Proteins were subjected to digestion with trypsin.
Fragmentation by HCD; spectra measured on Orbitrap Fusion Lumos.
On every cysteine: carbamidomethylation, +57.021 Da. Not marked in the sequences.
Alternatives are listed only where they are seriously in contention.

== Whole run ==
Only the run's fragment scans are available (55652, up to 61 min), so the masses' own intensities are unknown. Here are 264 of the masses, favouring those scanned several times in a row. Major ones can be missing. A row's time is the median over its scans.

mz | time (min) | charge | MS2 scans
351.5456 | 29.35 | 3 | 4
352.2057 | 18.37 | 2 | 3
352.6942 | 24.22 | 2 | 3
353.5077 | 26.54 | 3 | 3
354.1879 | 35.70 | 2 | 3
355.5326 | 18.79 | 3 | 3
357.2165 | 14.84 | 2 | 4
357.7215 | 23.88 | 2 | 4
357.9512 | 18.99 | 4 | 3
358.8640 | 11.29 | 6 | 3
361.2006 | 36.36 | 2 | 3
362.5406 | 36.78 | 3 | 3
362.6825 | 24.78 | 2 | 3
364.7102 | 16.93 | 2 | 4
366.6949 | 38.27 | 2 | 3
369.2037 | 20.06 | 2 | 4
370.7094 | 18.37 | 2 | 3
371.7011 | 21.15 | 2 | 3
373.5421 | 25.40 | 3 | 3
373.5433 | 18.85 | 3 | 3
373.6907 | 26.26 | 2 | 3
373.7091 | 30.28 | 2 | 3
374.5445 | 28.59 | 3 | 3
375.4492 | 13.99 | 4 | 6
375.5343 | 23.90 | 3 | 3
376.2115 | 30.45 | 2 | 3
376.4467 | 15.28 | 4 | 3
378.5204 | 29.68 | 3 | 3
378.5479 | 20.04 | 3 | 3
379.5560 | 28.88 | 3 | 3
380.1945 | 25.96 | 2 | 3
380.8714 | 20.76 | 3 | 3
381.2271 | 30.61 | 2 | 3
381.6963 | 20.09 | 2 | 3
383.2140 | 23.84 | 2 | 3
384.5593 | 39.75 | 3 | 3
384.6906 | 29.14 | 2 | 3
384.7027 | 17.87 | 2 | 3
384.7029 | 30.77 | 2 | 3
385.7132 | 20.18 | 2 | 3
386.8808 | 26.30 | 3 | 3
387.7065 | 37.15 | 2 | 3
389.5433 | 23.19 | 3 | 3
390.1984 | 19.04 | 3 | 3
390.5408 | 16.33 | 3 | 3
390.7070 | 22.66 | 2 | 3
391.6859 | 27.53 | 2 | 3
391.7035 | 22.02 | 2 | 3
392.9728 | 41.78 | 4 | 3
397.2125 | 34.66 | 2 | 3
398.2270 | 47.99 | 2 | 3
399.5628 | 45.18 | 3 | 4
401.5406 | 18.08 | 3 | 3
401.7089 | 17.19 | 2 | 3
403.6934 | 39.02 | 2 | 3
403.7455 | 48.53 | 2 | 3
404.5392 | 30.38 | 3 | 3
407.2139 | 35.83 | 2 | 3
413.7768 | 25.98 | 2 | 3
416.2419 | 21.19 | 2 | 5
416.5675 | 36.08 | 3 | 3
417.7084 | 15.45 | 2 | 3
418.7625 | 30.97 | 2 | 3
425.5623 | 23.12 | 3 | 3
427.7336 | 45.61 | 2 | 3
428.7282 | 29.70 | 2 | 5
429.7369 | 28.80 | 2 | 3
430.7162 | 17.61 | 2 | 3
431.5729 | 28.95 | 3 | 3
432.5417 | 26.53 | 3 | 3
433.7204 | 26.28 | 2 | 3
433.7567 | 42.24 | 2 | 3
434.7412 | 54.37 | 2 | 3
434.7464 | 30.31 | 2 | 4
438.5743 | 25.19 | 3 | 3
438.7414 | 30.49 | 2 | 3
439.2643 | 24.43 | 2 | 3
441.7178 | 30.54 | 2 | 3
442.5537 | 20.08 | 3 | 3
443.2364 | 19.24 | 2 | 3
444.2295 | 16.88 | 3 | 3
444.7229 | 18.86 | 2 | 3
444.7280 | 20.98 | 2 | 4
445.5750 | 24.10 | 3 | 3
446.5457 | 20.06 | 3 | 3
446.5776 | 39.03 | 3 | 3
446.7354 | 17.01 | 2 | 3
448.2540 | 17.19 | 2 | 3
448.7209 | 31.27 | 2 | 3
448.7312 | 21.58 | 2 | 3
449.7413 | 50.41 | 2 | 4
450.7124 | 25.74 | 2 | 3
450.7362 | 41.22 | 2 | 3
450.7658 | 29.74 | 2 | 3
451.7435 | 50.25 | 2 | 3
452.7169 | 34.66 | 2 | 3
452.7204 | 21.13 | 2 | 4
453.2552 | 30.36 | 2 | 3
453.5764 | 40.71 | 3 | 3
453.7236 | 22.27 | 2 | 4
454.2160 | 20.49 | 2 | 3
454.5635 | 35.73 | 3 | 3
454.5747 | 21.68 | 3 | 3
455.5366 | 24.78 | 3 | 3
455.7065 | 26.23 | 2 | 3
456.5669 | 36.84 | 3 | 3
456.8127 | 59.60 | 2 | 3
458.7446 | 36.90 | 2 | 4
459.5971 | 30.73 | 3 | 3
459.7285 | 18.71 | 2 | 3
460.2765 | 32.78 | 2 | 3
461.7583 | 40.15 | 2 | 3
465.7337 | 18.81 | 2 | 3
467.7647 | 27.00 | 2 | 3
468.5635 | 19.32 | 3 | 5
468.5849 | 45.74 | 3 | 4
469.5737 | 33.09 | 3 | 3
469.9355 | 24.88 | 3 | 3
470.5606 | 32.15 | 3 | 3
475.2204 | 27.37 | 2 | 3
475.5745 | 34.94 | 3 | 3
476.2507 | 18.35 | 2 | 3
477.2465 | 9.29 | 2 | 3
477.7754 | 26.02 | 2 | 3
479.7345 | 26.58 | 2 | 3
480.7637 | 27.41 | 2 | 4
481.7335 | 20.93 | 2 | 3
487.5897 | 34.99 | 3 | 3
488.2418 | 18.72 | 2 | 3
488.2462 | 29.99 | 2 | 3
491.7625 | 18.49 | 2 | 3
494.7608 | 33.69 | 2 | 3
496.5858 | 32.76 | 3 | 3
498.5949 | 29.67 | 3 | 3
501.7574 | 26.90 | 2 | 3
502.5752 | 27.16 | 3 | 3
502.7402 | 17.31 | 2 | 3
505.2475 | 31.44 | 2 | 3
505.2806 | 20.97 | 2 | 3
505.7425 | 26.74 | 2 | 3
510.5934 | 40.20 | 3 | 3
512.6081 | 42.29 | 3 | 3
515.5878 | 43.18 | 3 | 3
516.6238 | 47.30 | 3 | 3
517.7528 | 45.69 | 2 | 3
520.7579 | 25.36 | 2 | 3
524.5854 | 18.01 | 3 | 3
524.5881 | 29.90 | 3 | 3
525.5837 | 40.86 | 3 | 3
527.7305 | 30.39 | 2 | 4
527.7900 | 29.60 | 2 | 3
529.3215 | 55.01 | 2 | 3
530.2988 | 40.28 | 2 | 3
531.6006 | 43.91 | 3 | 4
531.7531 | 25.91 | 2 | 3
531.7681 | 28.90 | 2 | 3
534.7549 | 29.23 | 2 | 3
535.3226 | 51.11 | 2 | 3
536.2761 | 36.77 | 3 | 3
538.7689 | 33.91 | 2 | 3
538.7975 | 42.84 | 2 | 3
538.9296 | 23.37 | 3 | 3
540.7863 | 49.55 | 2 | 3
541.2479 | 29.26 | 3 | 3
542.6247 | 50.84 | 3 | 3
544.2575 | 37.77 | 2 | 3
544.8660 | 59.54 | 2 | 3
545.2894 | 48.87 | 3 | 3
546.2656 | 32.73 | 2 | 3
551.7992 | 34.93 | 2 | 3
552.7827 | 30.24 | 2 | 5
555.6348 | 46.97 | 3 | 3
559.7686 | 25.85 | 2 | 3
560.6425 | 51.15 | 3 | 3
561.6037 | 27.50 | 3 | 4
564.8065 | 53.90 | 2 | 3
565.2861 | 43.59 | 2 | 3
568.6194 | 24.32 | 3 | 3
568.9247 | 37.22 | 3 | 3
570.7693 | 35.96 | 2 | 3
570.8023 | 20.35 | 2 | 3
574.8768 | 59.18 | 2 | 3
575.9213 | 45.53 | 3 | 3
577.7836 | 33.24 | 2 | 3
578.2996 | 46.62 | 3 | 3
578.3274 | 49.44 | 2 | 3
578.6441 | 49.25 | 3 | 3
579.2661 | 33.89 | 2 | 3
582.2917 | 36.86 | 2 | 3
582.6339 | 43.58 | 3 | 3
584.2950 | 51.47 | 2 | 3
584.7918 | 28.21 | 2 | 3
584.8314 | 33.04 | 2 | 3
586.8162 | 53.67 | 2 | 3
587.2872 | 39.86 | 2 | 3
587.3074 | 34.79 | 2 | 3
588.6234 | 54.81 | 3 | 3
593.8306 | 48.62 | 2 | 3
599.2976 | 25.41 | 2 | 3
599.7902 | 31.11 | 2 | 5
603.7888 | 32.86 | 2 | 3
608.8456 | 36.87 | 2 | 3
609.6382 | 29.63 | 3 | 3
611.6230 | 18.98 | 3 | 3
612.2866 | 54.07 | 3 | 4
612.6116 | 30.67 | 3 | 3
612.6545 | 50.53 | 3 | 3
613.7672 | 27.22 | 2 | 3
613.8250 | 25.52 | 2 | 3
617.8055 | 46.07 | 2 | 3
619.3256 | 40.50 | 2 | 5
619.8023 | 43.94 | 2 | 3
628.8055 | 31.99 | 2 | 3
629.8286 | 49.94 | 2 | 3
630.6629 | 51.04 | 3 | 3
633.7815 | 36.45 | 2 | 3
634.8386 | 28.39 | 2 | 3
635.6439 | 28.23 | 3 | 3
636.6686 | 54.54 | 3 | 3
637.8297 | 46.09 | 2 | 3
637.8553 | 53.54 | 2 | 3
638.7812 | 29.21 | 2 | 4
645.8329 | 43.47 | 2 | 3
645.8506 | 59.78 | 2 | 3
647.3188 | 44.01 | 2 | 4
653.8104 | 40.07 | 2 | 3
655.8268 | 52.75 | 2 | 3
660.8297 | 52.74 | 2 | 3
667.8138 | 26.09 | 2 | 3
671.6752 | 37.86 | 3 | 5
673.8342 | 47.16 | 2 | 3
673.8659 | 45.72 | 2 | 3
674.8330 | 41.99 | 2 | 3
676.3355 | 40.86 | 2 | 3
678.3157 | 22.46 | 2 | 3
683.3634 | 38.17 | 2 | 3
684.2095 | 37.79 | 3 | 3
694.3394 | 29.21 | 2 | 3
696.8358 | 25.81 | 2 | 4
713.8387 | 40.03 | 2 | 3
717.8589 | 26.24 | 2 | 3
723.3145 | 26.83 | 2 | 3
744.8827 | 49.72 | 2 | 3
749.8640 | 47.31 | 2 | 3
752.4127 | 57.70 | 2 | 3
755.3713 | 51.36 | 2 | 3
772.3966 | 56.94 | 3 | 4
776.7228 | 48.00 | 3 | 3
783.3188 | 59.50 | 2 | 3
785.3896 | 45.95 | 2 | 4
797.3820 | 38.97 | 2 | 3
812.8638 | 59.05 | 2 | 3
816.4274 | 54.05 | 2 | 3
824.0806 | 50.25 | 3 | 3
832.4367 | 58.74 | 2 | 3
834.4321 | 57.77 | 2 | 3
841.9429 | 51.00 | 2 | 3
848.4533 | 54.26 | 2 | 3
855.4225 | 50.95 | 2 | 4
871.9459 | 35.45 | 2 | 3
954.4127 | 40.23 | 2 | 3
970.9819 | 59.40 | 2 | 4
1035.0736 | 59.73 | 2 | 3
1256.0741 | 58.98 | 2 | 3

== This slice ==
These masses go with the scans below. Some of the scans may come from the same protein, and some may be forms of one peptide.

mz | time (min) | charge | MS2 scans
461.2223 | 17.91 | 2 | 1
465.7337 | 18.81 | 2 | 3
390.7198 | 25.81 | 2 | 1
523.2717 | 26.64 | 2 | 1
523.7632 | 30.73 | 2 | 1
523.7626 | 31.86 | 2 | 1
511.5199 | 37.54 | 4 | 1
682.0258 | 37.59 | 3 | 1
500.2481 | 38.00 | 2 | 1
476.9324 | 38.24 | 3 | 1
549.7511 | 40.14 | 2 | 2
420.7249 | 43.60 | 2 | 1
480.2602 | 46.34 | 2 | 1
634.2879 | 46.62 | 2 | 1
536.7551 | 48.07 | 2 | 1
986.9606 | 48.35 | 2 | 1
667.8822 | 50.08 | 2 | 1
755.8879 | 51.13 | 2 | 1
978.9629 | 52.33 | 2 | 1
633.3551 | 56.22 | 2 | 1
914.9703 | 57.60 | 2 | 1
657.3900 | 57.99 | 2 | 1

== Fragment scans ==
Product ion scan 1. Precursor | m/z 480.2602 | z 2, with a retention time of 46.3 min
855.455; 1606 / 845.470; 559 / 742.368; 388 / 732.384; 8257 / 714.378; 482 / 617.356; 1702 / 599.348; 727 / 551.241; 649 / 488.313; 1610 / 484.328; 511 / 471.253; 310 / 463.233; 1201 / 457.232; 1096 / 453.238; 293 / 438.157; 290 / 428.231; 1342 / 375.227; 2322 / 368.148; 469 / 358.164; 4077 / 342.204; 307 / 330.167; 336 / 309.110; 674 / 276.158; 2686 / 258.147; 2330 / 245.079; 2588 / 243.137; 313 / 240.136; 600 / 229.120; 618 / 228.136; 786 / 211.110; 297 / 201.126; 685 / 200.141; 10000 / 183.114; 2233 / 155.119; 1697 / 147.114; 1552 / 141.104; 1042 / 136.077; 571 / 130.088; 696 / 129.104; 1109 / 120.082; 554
Candidate: NIDELVEK
Conf.: very strong
What each peak is: y1-H2O+ 129.104 | y1-NH3+ 130.088 | y1+ 147.114 | a2+ 200.141 | internal ID-CO 201.126 | b2-NH3+ 211.110 | b2+ 228.136 | internal ID 229.120 | internal EL 243.137 | internal DE 245.079 | y2-H2O+ 258.147 | y2+ 276.158 | internal ELV 342.204 | internal IDE 358.164 | y3+ 375.227 | internal DELV 457.232 | p-H2O++ 471.253 | y4+ 488.313 | y5-H2O+ 599.348 | y5+ 617.356 | y6-H2O+ 714.378 | y6+ 732.384 | y7+ 845.470

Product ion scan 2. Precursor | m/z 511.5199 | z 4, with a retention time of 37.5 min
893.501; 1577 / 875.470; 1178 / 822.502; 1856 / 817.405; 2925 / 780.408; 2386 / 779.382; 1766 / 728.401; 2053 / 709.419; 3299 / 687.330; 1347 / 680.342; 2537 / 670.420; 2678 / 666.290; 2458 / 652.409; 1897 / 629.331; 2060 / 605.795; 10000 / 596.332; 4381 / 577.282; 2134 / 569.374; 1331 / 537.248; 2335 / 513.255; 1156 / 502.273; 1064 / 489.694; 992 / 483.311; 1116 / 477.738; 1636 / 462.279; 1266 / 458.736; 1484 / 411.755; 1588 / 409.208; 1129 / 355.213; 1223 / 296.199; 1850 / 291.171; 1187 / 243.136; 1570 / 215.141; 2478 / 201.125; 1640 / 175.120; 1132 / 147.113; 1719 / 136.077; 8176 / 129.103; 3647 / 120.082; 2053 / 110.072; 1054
Candidate: KIIVDTYGGAAHHGGGAFSGK
Conf.: very strong
What each peak is: immonium H 110.072 | immonium F 120.082 | y1-H2O+ 129.103 | immonium Y 136.077 | y1+ 147.113 | y3+ 291.171 | y9++ 409.208 | y10++ 477.738 | y11++ 513.255 | b5+ 569.374 | y13++ 577.282 | y14++ 605.795 | b6-H2O+ 652.409 | b6+ 670.420 | y8+ 680.342 | y15++ 687.330 | y9+ 817.405

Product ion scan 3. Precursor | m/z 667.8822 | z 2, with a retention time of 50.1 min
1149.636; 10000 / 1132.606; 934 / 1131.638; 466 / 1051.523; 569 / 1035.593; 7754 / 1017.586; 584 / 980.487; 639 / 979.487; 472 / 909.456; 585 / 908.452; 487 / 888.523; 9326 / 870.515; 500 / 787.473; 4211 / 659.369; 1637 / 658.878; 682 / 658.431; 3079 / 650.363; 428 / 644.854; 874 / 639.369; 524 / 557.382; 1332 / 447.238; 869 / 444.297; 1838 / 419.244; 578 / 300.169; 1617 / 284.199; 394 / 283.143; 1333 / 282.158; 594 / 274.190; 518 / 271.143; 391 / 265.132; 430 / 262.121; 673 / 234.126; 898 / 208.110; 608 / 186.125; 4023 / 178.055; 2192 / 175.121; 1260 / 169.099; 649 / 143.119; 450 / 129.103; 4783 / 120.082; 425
Candidate: GKNFTETIGIVR
Conf.: very strong
What each peak is: immonium F 120.082 | b2-NH3+ 169.099 | y1+ 175.121 | b2+ 186.125 | internal NF-CO 234.126 | internal NF 262.121 | y2+ 274.190 | b3-H2O+ 282.158 | b3-NH3+ 283.143 | internal IGI 284.199 | b3+ 300.169 | a4+ 419.244 | y4+ 444.297 | b4+ 447.238 | y5+ 557.382 | y11++ 639.369 | y6+ 658.431 | p-H2O++ 658.878 | p-NH3++ 659.369 | y7+ 787.473 | y8-H2O+ 870.515 | y8+ 888.523 | y9-H2O+ 1017.586 | y9+ 1035.593 | y10-NH3+ 1132.606 | y10+ 1149.636

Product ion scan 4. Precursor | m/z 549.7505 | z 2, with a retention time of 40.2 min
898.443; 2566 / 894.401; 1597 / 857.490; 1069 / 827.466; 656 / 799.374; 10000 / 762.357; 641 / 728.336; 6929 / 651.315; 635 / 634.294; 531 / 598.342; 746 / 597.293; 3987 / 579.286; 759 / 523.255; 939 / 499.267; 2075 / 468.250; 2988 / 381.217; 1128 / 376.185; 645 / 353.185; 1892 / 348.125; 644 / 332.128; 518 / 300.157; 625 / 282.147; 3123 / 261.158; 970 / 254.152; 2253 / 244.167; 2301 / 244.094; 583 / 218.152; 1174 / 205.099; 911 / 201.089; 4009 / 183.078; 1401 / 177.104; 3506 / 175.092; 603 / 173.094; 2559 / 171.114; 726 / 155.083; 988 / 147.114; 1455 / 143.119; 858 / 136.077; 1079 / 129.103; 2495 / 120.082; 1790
Candidate: GFDQQFDNK
Conf.: very strong
What each peak is: immonium F 120.082 | y1-H2O+ 129.103 | y1+ 147.114 | a2+ 177.104 | b2+ 205.099 | y2+ 261.158 | y3+ 376.185 | y4+ 523.255 | y5-NH3+ 634.294 | y5+ 651.315 | y7+ 894.401

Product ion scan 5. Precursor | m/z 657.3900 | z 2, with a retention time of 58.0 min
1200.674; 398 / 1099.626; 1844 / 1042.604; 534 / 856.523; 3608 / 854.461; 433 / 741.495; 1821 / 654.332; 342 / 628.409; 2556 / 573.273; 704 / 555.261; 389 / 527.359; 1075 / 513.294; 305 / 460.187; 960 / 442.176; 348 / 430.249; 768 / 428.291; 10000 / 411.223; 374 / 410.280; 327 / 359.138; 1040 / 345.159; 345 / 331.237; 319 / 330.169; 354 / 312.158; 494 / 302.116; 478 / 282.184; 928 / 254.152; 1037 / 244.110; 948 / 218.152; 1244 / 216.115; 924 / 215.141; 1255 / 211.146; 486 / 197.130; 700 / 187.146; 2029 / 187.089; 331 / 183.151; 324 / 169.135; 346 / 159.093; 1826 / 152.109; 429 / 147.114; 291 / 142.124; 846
Candidate: LTGWDITVPLAK
Conf.: strong
What each peak is: y1+ 147.114 | immonium W 159.093 | internal PL-CO 183.151 | a2+ 187.146 | b2-H2O+ 197.130 | internal PL 211.146 | b2+ 215.141 | internal GW-CO 216.115 | y2+ 218.152 | internal GW 244.110 | b3-H2O+ 254.152 | internal PLA 282.184 | internal WD 302.116 | internal DIT-H2O 312.158 | internal DIT 330.169 | y3+ 331.237 | internal TGW 345.159 | internal GWD 359.138 | y4-H2O+ 410.280 | y4+ 428.291 | internal TGWD 460.187 | y9-NH3++ 513.294 | y5+ 527.359 | b5-H2O+ 555.261 | b5+ 573.273 | y6+ 628.409 | y7+ 741.495 | y8+ 856.523 | y9+ 1042.604 | y10+ 1099.626 | y11+ 1200.674

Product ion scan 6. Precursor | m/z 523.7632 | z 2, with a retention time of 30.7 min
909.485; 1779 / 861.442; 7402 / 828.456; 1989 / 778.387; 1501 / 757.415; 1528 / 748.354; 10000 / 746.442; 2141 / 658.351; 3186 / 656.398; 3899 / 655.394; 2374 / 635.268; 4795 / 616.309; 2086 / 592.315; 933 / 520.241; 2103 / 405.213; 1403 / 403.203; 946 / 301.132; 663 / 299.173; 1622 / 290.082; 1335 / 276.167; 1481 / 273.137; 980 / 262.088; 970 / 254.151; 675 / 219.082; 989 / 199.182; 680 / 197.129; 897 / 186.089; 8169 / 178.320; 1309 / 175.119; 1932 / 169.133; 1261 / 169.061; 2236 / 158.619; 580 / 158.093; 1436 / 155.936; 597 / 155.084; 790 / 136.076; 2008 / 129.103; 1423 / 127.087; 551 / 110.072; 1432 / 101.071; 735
Candidate: GQIIN[+0.9840]DETR
Conf.: very strong
What each peak is: immonium Q 101.071 | a2+ 158.093 | b2-NH3+ 169.061 | y1+ 175.119 | b2+ 186.089 | y2+ 276.167 | b3+ 299.173 | y3+ 405.213 | y4+ 520.241 | y5+ 635.268 | y6+ 748.354 | y7+ 861.442

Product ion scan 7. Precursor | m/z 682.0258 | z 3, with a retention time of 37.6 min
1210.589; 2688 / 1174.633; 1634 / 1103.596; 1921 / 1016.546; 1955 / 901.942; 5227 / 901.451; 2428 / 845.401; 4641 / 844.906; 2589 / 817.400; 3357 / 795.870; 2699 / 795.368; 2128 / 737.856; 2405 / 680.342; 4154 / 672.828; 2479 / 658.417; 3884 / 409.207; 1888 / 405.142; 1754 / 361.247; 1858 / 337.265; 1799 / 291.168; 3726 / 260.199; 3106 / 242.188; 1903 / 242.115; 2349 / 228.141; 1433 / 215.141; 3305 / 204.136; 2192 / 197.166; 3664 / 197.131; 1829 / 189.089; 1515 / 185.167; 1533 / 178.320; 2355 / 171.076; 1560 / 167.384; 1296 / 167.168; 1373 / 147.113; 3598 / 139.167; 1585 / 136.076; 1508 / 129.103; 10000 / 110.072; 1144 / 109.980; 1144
Candidate: KIIVDTYGGAAHHGGGAFSGK via the M+1 peak
Conf.: very strong
What each peak is: immonium H 110.072 | y1-H2O+ 129.103 | immonium Y 136.076 | y1+ 147.113 | y2+ 204.136 | b2+ 242.188 | y3+ 291.168 | b3-H2O+ 337.265 | y9++ 409.207 | y8+ 680.342 | y16++ 737.856 | y17++ 795.368 | y17++ iso1 795.870 | y9+ 817.400 | y18++ 844.906 | y18++ iso1 845.401 | y19++ 901.451 | y14+ 1210.589

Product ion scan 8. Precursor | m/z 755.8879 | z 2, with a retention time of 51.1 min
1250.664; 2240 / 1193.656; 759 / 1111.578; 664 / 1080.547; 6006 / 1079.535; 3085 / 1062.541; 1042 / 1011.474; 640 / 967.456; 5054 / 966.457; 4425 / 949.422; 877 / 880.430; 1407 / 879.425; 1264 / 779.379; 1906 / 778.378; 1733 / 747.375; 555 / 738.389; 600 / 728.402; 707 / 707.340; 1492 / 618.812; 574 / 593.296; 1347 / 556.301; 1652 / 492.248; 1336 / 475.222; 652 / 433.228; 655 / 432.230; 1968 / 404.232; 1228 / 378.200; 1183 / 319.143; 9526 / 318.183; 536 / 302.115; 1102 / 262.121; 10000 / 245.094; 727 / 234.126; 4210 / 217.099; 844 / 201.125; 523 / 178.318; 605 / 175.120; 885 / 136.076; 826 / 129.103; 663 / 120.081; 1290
Candidate: NFGIISTANTNSSGK
Conf.: very strong
What each peak is: immonium F 120.081 | y1-H2O+ 129.103 | internal IS 201.125 | a2+ 234.126 | b2-NH3+ 245.094 | b2+ 262.121 | b3-NH3+ 302.115 | internal FGI 318.183 | b3+ 319.143 | y4+ 378.200 | a4+ 404.232 | b4+ 432.230 | y5-NH3+ 475.222 | y5+ 492.248 | y6+ 593.296 | y7+ 707.340 | p-NH3++ 747.375 | y8+ 778.378 | y9+ 879.425 | y9+ iso1 880.430 | y10-NH3+ 949.422 | y10+ 966.457 | y10+ iso1 967.456 | y11+ 1079.535

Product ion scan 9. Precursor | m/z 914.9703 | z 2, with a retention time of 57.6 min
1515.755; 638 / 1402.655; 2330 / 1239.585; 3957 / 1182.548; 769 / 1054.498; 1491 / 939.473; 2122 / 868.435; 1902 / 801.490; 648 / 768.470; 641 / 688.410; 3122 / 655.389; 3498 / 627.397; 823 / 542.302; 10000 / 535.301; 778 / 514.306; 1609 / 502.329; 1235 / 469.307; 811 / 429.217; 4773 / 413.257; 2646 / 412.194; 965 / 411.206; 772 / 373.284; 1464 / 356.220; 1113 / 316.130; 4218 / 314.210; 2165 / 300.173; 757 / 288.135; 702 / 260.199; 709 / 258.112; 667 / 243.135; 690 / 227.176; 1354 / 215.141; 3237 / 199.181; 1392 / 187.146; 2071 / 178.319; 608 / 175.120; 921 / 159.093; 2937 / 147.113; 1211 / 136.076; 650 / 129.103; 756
Candidate: TIVLYGQDAGFEGGVFR
Conf.: very strong
What each peak is: immonium Y 136.076 | y1+ 175.120 | a2+ 187.146 | b2+ 215.141 | b3+ 314.210 | y5+ 535.301 | y8+ 868.435 | y9+ 939.473 | y10+ 1054.498 | y12+ 1239.585 | y13+ 1402.655

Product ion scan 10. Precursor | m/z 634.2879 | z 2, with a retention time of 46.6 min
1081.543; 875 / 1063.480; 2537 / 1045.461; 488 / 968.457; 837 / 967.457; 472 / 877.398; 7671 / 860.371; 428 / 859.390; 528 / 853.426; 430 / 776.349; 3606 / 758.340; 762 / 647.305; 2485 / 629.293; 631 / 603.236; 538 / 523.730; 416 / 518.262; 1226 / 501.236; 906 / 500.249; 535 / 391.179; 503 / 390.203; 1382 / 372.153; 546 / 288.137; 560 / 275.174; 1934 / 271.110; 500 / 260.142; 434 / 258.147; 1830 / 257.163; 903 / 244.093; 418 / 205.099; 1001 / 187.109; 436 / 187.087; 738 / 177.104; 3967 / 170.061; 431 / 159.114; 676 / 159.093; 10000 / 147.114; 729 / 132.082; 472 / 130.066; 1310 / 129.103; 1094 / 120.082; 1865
Candidate: GFWTEEQDQK
Conf.: very strong
What each peak is: immonium F 120.082 | y1-H2O+ 129.103 | y1+ 147.114 | immonium W 159.093 | a2+ 177.104 | b2-H2O+ 187.087 | b2+ 205.099 | internal QD 244.093 | y2-H2O+ 257.163 | y2-NH3+ 258.147 | internal WT-CO 260.142 | y2+ 275.174 | internal WT 288.137 | internal QDQ 372.153 | y3+ 390.203 | b3+ 391.179 | y4-H2O+ 500.249 | y4-NH3+ 501.236 | y4+ 518.262 | y8-NH3++ 523.730 | y5-H2O+ 629.293 | y5+ 647.305 | y6-H2O+ 758.340 | y6+ 776.349 | y7-H2O+ 859.390 | b7-H2O+ 860.371 | y7+ 877.398 | y8-H2O+ 1045.461 | y8+ 1063.480

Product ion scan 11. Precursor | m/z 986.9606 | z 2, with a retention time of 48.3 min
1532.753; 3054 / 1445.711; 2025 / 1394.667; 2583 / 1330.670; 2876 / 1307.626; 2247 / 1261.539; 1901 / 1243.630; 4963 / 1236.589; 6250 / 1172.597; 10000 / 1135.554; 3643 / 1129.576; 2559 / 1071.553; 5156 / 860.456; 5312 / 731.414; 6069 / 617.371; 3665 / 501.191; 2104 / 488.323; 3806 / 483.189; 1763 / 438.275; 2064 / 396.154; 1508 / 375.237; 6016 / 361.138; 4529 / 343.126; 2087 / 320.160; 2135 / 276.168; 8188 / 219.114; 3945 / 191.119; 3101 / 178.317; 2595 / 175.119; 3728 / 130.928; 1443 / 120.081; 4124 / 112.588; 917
Candidate: FATGSDSATM[+15.9949]QENELVTR
Conf.: very strong
What each peak is: immonium F 120.081 | y1+ 175.119 | a2+ 191.119 | b2+ 219.114 | y2+ 276.168 | b3+ 320.160 | internal TGSD 361.138 | y3+ 375.237 | y4+ 488.323 | y5+ 617.371 | y6+ 731.414 | y7+ 860.456 | y9-CH4SO+ 1071.553 | y9+ 1135.554 | y10-CH4SO+ 1172.597 | y10+ 1236.589 | y11-CH4SO+ 1243.630 | y11+ 1307.626 | y12-CH4SO+ 1330.670 | y12+ 1394.667

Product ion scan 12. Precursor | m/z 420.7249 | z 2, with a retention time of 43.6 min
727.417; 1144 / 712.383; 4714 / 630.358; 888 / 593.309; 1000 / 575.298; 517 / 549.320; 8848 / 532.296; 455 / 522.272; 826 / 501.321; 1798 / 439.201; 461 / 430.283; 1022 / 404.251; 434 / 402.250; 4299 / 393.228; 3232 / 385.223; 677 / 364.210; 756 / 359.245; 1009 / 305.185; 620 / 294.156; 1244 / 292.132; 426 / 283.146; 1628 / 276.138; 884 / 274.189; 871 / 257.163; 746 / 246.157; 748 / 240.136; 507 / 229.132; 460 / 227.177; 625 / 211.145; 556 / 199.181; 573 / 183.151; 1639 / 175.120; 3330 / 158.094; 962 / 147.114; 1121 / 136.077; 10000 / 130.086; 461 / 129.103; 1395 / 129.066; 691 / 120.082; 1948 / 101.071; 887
Candidate: GAYFQVR
Conf.: very strong
What each peak is: a2+ 101.071 | immonium F 120.082 | b2+ 129.066 | immonium Y 136.077 | y1-NH3+ 158.094 | y1+ 175.120 | y2-NH3+ 257.163 | y2+ 274.189 | internal FQ 276.138 | b3+ 292.132 | y3-NH3+ 385.223 | y3+ 402.250 | b4+ 439.201 | y4-NH3+ 532.296 | y4+ 549.320 | y5+ 712.383

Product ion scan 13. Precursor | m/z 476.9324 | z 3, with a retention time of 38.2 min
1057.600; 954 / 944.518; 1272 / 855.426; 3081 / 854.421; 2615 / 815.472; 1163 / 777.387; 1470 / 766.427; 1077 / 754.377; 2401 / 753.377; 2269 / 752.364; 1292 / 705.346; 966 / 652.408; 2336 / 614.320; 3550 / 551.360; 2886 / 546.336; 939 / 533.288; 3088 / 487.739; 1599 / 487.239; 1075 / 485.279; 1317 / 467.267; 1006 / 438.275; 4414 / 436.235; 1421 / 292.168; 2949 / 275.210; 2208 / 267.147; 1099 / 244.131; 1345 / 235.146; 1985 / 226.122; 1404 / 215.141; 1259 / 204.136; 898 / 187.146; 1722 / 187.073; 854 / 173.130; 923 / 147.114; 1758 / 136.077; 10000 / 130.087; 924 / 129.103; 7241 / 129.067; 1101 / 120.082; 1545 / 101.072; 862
Candidate: GADKIEYTIYKK
Conf.: very strong
What each peak is: a2+ 101.072 | b2+ 129.067 | y1-H2O+ 129.103 | y1-NH3+ 130.087 | immonium Y 136.077 | y1+ 147.114 | internal AD 187.073 | internal TI-CO 187.146 | internal TI 215.141 | internal DK 244.131 | y2+ 275.210 | internal YK 292.168 | y3+ 438.275 | b5-H2O+ 467.267 | b5+ 485.279 | y4+ 551.360 | b6+ 614.320 | y5+ 652.408 | b7+ 777.387 | y6+ 815.472 | y7+ 944.518 | y8+ 1057.600

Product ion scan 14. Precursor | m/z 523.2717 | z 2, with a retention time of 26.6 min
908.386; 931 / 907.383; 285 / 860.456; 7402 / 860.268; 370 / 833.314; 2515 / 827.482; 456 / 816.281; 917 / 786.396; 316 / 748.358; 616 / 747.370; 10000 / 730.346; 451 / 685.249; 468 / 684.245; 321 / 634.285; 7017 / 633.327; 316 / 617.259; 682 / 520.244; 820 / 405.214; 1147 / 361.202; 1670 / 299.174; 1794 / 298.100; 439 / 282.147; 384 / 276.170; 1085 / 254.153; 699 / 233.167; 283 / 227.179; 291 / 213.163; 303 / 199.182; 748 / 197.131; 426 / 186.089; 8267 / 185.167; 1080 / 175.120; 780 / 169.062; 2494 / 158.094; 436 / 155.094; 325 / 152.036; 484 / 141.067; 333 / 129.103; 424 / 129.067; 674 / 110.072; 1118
Compared with scan 6, the neutral mass is about 0.98 Da lighter. Shared peaks include that scan's b2+, b3+, y1+, y2+, y3+ and y4+. Moved by the same mass: scan 6's y5+ to 634.285, y6+ to 747.370, y7+ to 860.456.
Candidate: GQIINDETR
Conf.: very strong
What each peak is: a2+ 158.094 | b2-NH3+ 169.062 | y1+ 175.120 | b2+ 186.089 | internal II-CO 199.182 | internal II 227.179 | y2+ 276.170 | b3-NH3+ 282.147 | b3+ 299.174 | y3+ 405.214 | y4+ 520.244 | y5-NH3+ 617.259 | y5+ 634.285 | y6-NH3+ 730.346 | y6+ 747.370 | y7+ 860.456

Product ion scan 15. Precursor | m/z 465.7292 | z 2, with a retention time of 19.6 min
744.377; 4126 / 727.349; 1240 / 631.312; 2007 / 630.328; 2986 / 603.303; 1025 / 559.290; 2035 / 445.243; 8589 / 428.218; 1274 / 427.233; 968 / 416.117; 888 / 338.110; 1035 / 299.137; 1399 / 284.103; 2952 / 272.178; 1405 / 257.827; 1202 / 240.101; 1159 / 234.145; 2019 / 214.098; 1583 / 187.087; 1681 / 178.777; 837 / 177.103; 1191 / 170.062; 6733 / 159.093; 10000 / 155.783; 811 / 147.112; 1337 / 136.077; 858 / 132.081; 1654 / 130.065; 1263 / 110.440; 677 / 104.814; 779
Candidate: WNANPNSK
Conf.: very strong
What each peak is: y1+ 147.112 | immonium W 159.093 | y2+ 234.145 | b2-NH3+ 284.103 | internal PNS 299.137 | y4-H2O+ 427.233 | y4-NH3+ 428.218 | y4+ 445.243 | y5+ 559.290 | y6+ 630.328 | y7-NH3+ 727.349 | y7+ 744.377

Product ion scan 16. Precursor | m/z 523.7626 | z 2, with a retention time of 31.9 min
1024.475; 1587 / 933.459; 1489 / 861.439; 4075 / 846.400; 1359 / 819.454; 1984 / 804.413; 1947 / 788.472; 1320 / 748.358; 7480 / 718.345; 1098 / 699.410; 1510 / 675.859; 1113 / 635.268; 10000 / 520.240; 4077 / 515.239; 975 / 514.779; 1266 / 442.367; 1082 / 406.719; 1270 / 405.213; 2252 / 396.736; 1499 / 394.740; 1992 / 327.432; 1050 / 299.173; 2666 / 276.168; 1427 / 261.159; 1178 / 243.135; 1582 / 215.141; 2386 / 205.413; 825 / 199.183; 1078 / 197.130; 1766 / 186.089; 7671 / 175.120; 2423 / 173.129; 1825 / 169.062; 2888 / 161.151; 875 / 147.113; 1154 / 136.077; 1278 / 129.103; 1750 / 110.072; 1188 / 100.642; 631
The same precursor as scan 6. Recurring here: scan 6's b3+, y1+, y2+, y3+, y4+, y5+, y6+ and y7+.
Candidate: GQIIN[+0.9840]DETR
Conf.: very strong
What each peak is: b2-NH3+ 169.062 | y1+ 175.120 | b2+ 186.089 | y2+ 276.168 | b3+ 299.173 | y3+ 405.213 | y4+ 520.240 | y5+ 635.268 | y6+ 748.358 | y7+ 861.439

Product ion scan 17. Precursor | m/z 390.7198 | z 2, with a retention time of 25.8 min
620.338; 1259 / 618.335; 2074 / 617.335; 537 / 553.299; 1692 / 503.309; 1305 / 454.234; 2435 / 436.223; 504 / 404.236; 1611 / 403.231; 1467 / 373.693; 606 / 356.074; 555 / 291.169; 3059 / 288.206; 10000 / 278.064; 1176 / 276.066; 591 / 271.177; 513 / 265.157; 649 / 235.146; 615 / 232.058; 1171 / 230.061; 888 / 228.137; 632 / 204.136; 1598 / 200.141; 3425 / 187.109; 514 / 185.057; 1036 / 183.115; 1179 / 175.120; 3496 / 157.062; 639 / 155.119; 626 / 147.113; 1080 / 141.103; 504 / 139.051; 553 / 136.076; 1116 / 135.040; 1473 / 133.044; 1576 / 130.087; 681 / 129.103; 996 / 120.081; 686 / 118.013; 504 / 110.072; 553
Candidate: NLVYSGK
Conf.: very strong
What each peak is: y1-H2O+ 129.103 | y1-NH3+ 130.087 | immonium Y 136.076 | y1+ 147.113 | y2-NH3+ 187.109 | a2+ 200.141 | y2+ 204.136 | b2+ 228.137 | y3+ 291.169 | y4-H2O+ 436.223 | y4+ 454.234 | y5+ 553.299

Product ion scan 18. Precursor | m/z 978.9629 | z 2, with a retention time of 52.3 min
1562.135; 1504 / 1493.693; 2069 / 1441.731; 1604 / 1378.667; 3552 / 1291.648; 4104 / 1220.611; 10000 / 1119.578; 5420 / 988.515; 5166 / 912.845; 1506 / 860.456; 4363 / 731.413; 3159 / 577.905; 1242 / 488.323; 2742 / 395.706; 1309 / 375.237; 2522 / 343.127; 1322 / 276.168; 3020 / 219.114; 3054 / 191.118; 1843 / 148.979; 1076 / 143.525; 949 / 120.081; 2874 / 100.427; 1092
Against scan 11, this peptide measures about 16.00 Da lighter. The peaks in common include that scan's b2+, y2+, y3+, y4+, y6+ and y7+. Shifted by that mass: scan 11's y9+ to 1119.578, y10+ to 1220.611, y11+ to 1291.648, y12+ to 1378.667.
Candidate: FATGSDSATMQENELVTR
Conf.: very strong
What each peak is: immonium F 120.081 | a2+ 191.118 | b2+ 219.114 | y2+ 276.168 | y3+ 375.237 | y4+ 488.323 | y6+ 731.413 | y7+ 860.456 | y8+ 988.515 | y9+ 1119.578 | y10+ 1220.611 | y11+ 1291.648 | y12+ 1378.667 | y13+ 1493.693

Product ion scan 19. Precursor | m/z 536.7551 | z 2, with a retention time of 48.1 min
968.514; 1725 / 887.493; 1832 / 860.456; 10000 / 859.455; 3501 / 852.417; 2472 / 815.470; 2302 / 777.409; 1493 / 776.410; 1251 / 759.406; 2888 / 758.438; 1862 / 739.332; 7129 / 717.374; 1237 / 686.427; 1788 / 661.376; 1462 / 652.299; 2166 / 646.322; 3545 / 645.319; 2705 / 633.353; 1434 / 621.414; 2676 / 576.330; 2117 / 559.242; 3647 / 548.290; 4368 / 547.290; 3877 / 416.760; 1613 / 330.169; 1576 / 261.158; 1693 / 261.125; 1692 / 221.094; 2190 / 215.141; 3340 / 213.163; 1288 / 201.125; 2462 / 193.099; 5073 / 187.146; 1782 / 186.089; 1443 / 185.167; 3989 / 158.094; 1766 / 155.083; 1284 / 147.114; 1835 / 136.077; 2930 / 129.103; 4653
Candidate: GYISFEDNK
Conf.: very strong
What each peak is: y1-H2O+ 129.103 | immonium Y 136.077 | y1+ 147.114 | a2+ 193.099 | b2+ 221.094 | y2+ 261.158 | y5+ 652.299 | y6+ 739.332 | y7+ 852.417

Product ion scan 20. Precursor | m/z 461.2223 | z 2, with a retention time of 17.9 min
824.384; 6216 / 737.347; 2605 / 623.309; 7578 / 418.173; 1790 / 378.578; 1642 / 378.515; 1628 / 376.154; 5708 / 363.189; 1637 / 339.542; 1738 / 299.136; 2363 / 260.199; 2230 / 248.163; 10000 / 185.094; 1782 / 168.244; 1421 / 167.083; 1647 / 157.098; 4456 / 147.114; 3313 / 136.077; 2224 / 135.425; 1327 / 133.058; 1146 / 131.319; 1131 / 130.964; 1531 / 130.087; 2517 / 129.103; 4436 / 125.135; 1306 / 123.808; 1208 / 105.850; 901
Candidate: PSNPYDTK
Conf.: very strong
What each peak is: y1-H2O+ 129.103 | y1-NH3+ 130.087 | immonium Y 136.077 | y1+ 147.114 | a2+ 157.098 | b2-H2O+ 167.083 | b2+ 185.094 | y2+ 248.163 | b3+ 299.136 | y3+ 363.189 | internal PYD 376.154 | y5+ 623.309 | y6+ 737.347 | y7+ 824.384

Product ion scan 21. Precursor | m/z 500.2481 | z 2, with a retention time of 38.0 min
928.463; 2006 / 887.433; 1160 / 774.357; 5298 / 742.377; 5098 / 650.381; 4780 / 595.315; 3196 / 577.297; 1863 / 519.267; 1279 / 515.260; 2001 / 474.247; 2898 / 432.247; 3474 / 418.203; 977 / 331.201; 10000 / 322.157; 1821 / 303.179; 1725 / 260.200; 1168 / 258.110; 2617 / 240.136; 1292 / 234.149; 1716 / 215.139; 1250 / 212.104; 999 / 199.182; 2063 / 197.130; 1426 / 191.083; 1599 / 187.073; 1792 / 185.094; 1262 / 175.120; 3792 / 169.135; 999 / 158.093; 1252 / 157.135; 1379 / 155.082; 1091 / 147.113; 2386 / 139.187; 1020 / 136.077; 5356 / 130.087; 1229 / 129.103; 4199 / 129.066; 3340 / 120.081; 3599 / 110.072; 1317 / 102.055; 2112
Candidate: AGEFYTPSK
Conf.: very strong
What each peak is: immonium E 102.055 | immonium F 120.081 | b2+ 129.066 | y1-H2O+ 129.103 | y1-NH3+ 130.087 | immonium Y 136.077 | y1+ 147.113 | internal PS 185.094 | internal GE 187.073 | y2+ 234.149 | b3+ 258.110 | y3+ 331.201 | y4+ 432.247 | y5-H2O+ 577.297 | y5+ 595.315 | y6+ 742.377

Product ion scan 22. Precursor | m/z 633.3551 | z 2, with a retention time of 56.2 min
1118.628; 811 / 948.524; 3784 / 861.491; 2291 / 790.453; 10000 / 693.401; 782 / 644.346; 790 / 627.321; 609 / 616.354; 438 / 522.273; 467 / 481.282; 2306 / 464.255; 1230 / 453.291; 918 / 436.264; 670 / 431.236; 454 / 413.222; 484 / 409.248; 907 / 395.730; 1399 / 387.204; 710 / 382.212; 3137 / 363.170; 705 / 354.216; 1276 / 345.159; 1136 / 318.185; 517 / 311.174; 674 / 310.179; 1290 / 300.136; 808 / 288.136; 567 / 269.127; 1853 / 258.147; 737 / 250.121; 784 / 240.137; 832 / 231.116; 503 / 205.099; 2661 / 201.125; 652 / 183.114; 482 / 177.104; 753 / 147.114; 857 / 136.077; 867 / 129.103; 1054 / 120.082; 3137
Candidate: FGLSAPGNLVYK
Conf.: very strong
What each peak is: immonium F 120.082 | y1-H2O+ 129.103 | immonium Y 136.077 | y1+ 147.114 | a2+ 177.104 | internal LS-H2O 183.114 | internal LS 201.125 | b2+ 205.099 | internal GLS-H2O 240.137 | internal GLS 258.147 | internal PGN 269.127 | y2+ 310.179 | b3+ 318.185 | internal PGNL 382.212 | b4-H2O+ 387.204 | y7++ 395.730 | y3+ 409.248 | internal PGNLV 481.282 | internal PGNLVY 644.346 | y6+ 693.401 | y7+ 790.453 | y8+ 861.491 | y9+ 948.524 | y11+ 1118.628

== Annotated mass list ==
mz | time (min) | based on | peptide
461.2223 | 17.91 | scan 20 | PSNPYDTK
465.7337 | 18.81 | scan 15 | WNANPNSK
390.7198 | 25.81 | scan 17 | NLVYSGK
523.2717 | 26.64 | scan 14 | GQIINDETR
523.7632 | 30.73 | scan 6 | GQIIN[+0.9840]DETR
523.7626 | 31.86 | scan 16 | GQIIN[+0.9840]DETR
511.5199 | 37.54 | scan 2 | KIIVDTYGGAAHHGGGAFSGK
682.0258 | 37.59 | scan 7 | KIIVDTYGGAAHHGGGAFSGK via the M+1 peak
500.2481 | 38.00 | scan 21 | AGEFYTPSK
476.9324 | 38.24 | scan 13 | GADKIEYTIYKK
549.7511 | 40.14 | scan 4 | GFDQQFDNK
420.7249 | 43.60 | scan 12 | GAYFQVR
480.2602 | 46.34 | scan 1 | NIDELVEK
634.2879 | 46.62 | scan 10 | GFWTEEQDQK
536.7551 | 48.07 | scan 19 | GYISFEDNK
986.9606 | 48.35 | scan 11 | FATGSDSATM[+15.9949]QENELVTR
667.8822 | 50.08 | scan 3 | GKNFTETIGIVR
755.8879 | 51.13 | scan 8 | NFGIISTANTNSSGK
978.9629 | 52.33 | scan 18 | FATGSDSATMQENELVTR
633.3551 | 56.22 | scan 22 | FGLSAPGNLVYK
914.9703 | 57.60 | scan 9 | TIVLYGQDAGFEGGVFR
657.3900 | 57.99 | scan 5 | LTGWDITVPLAK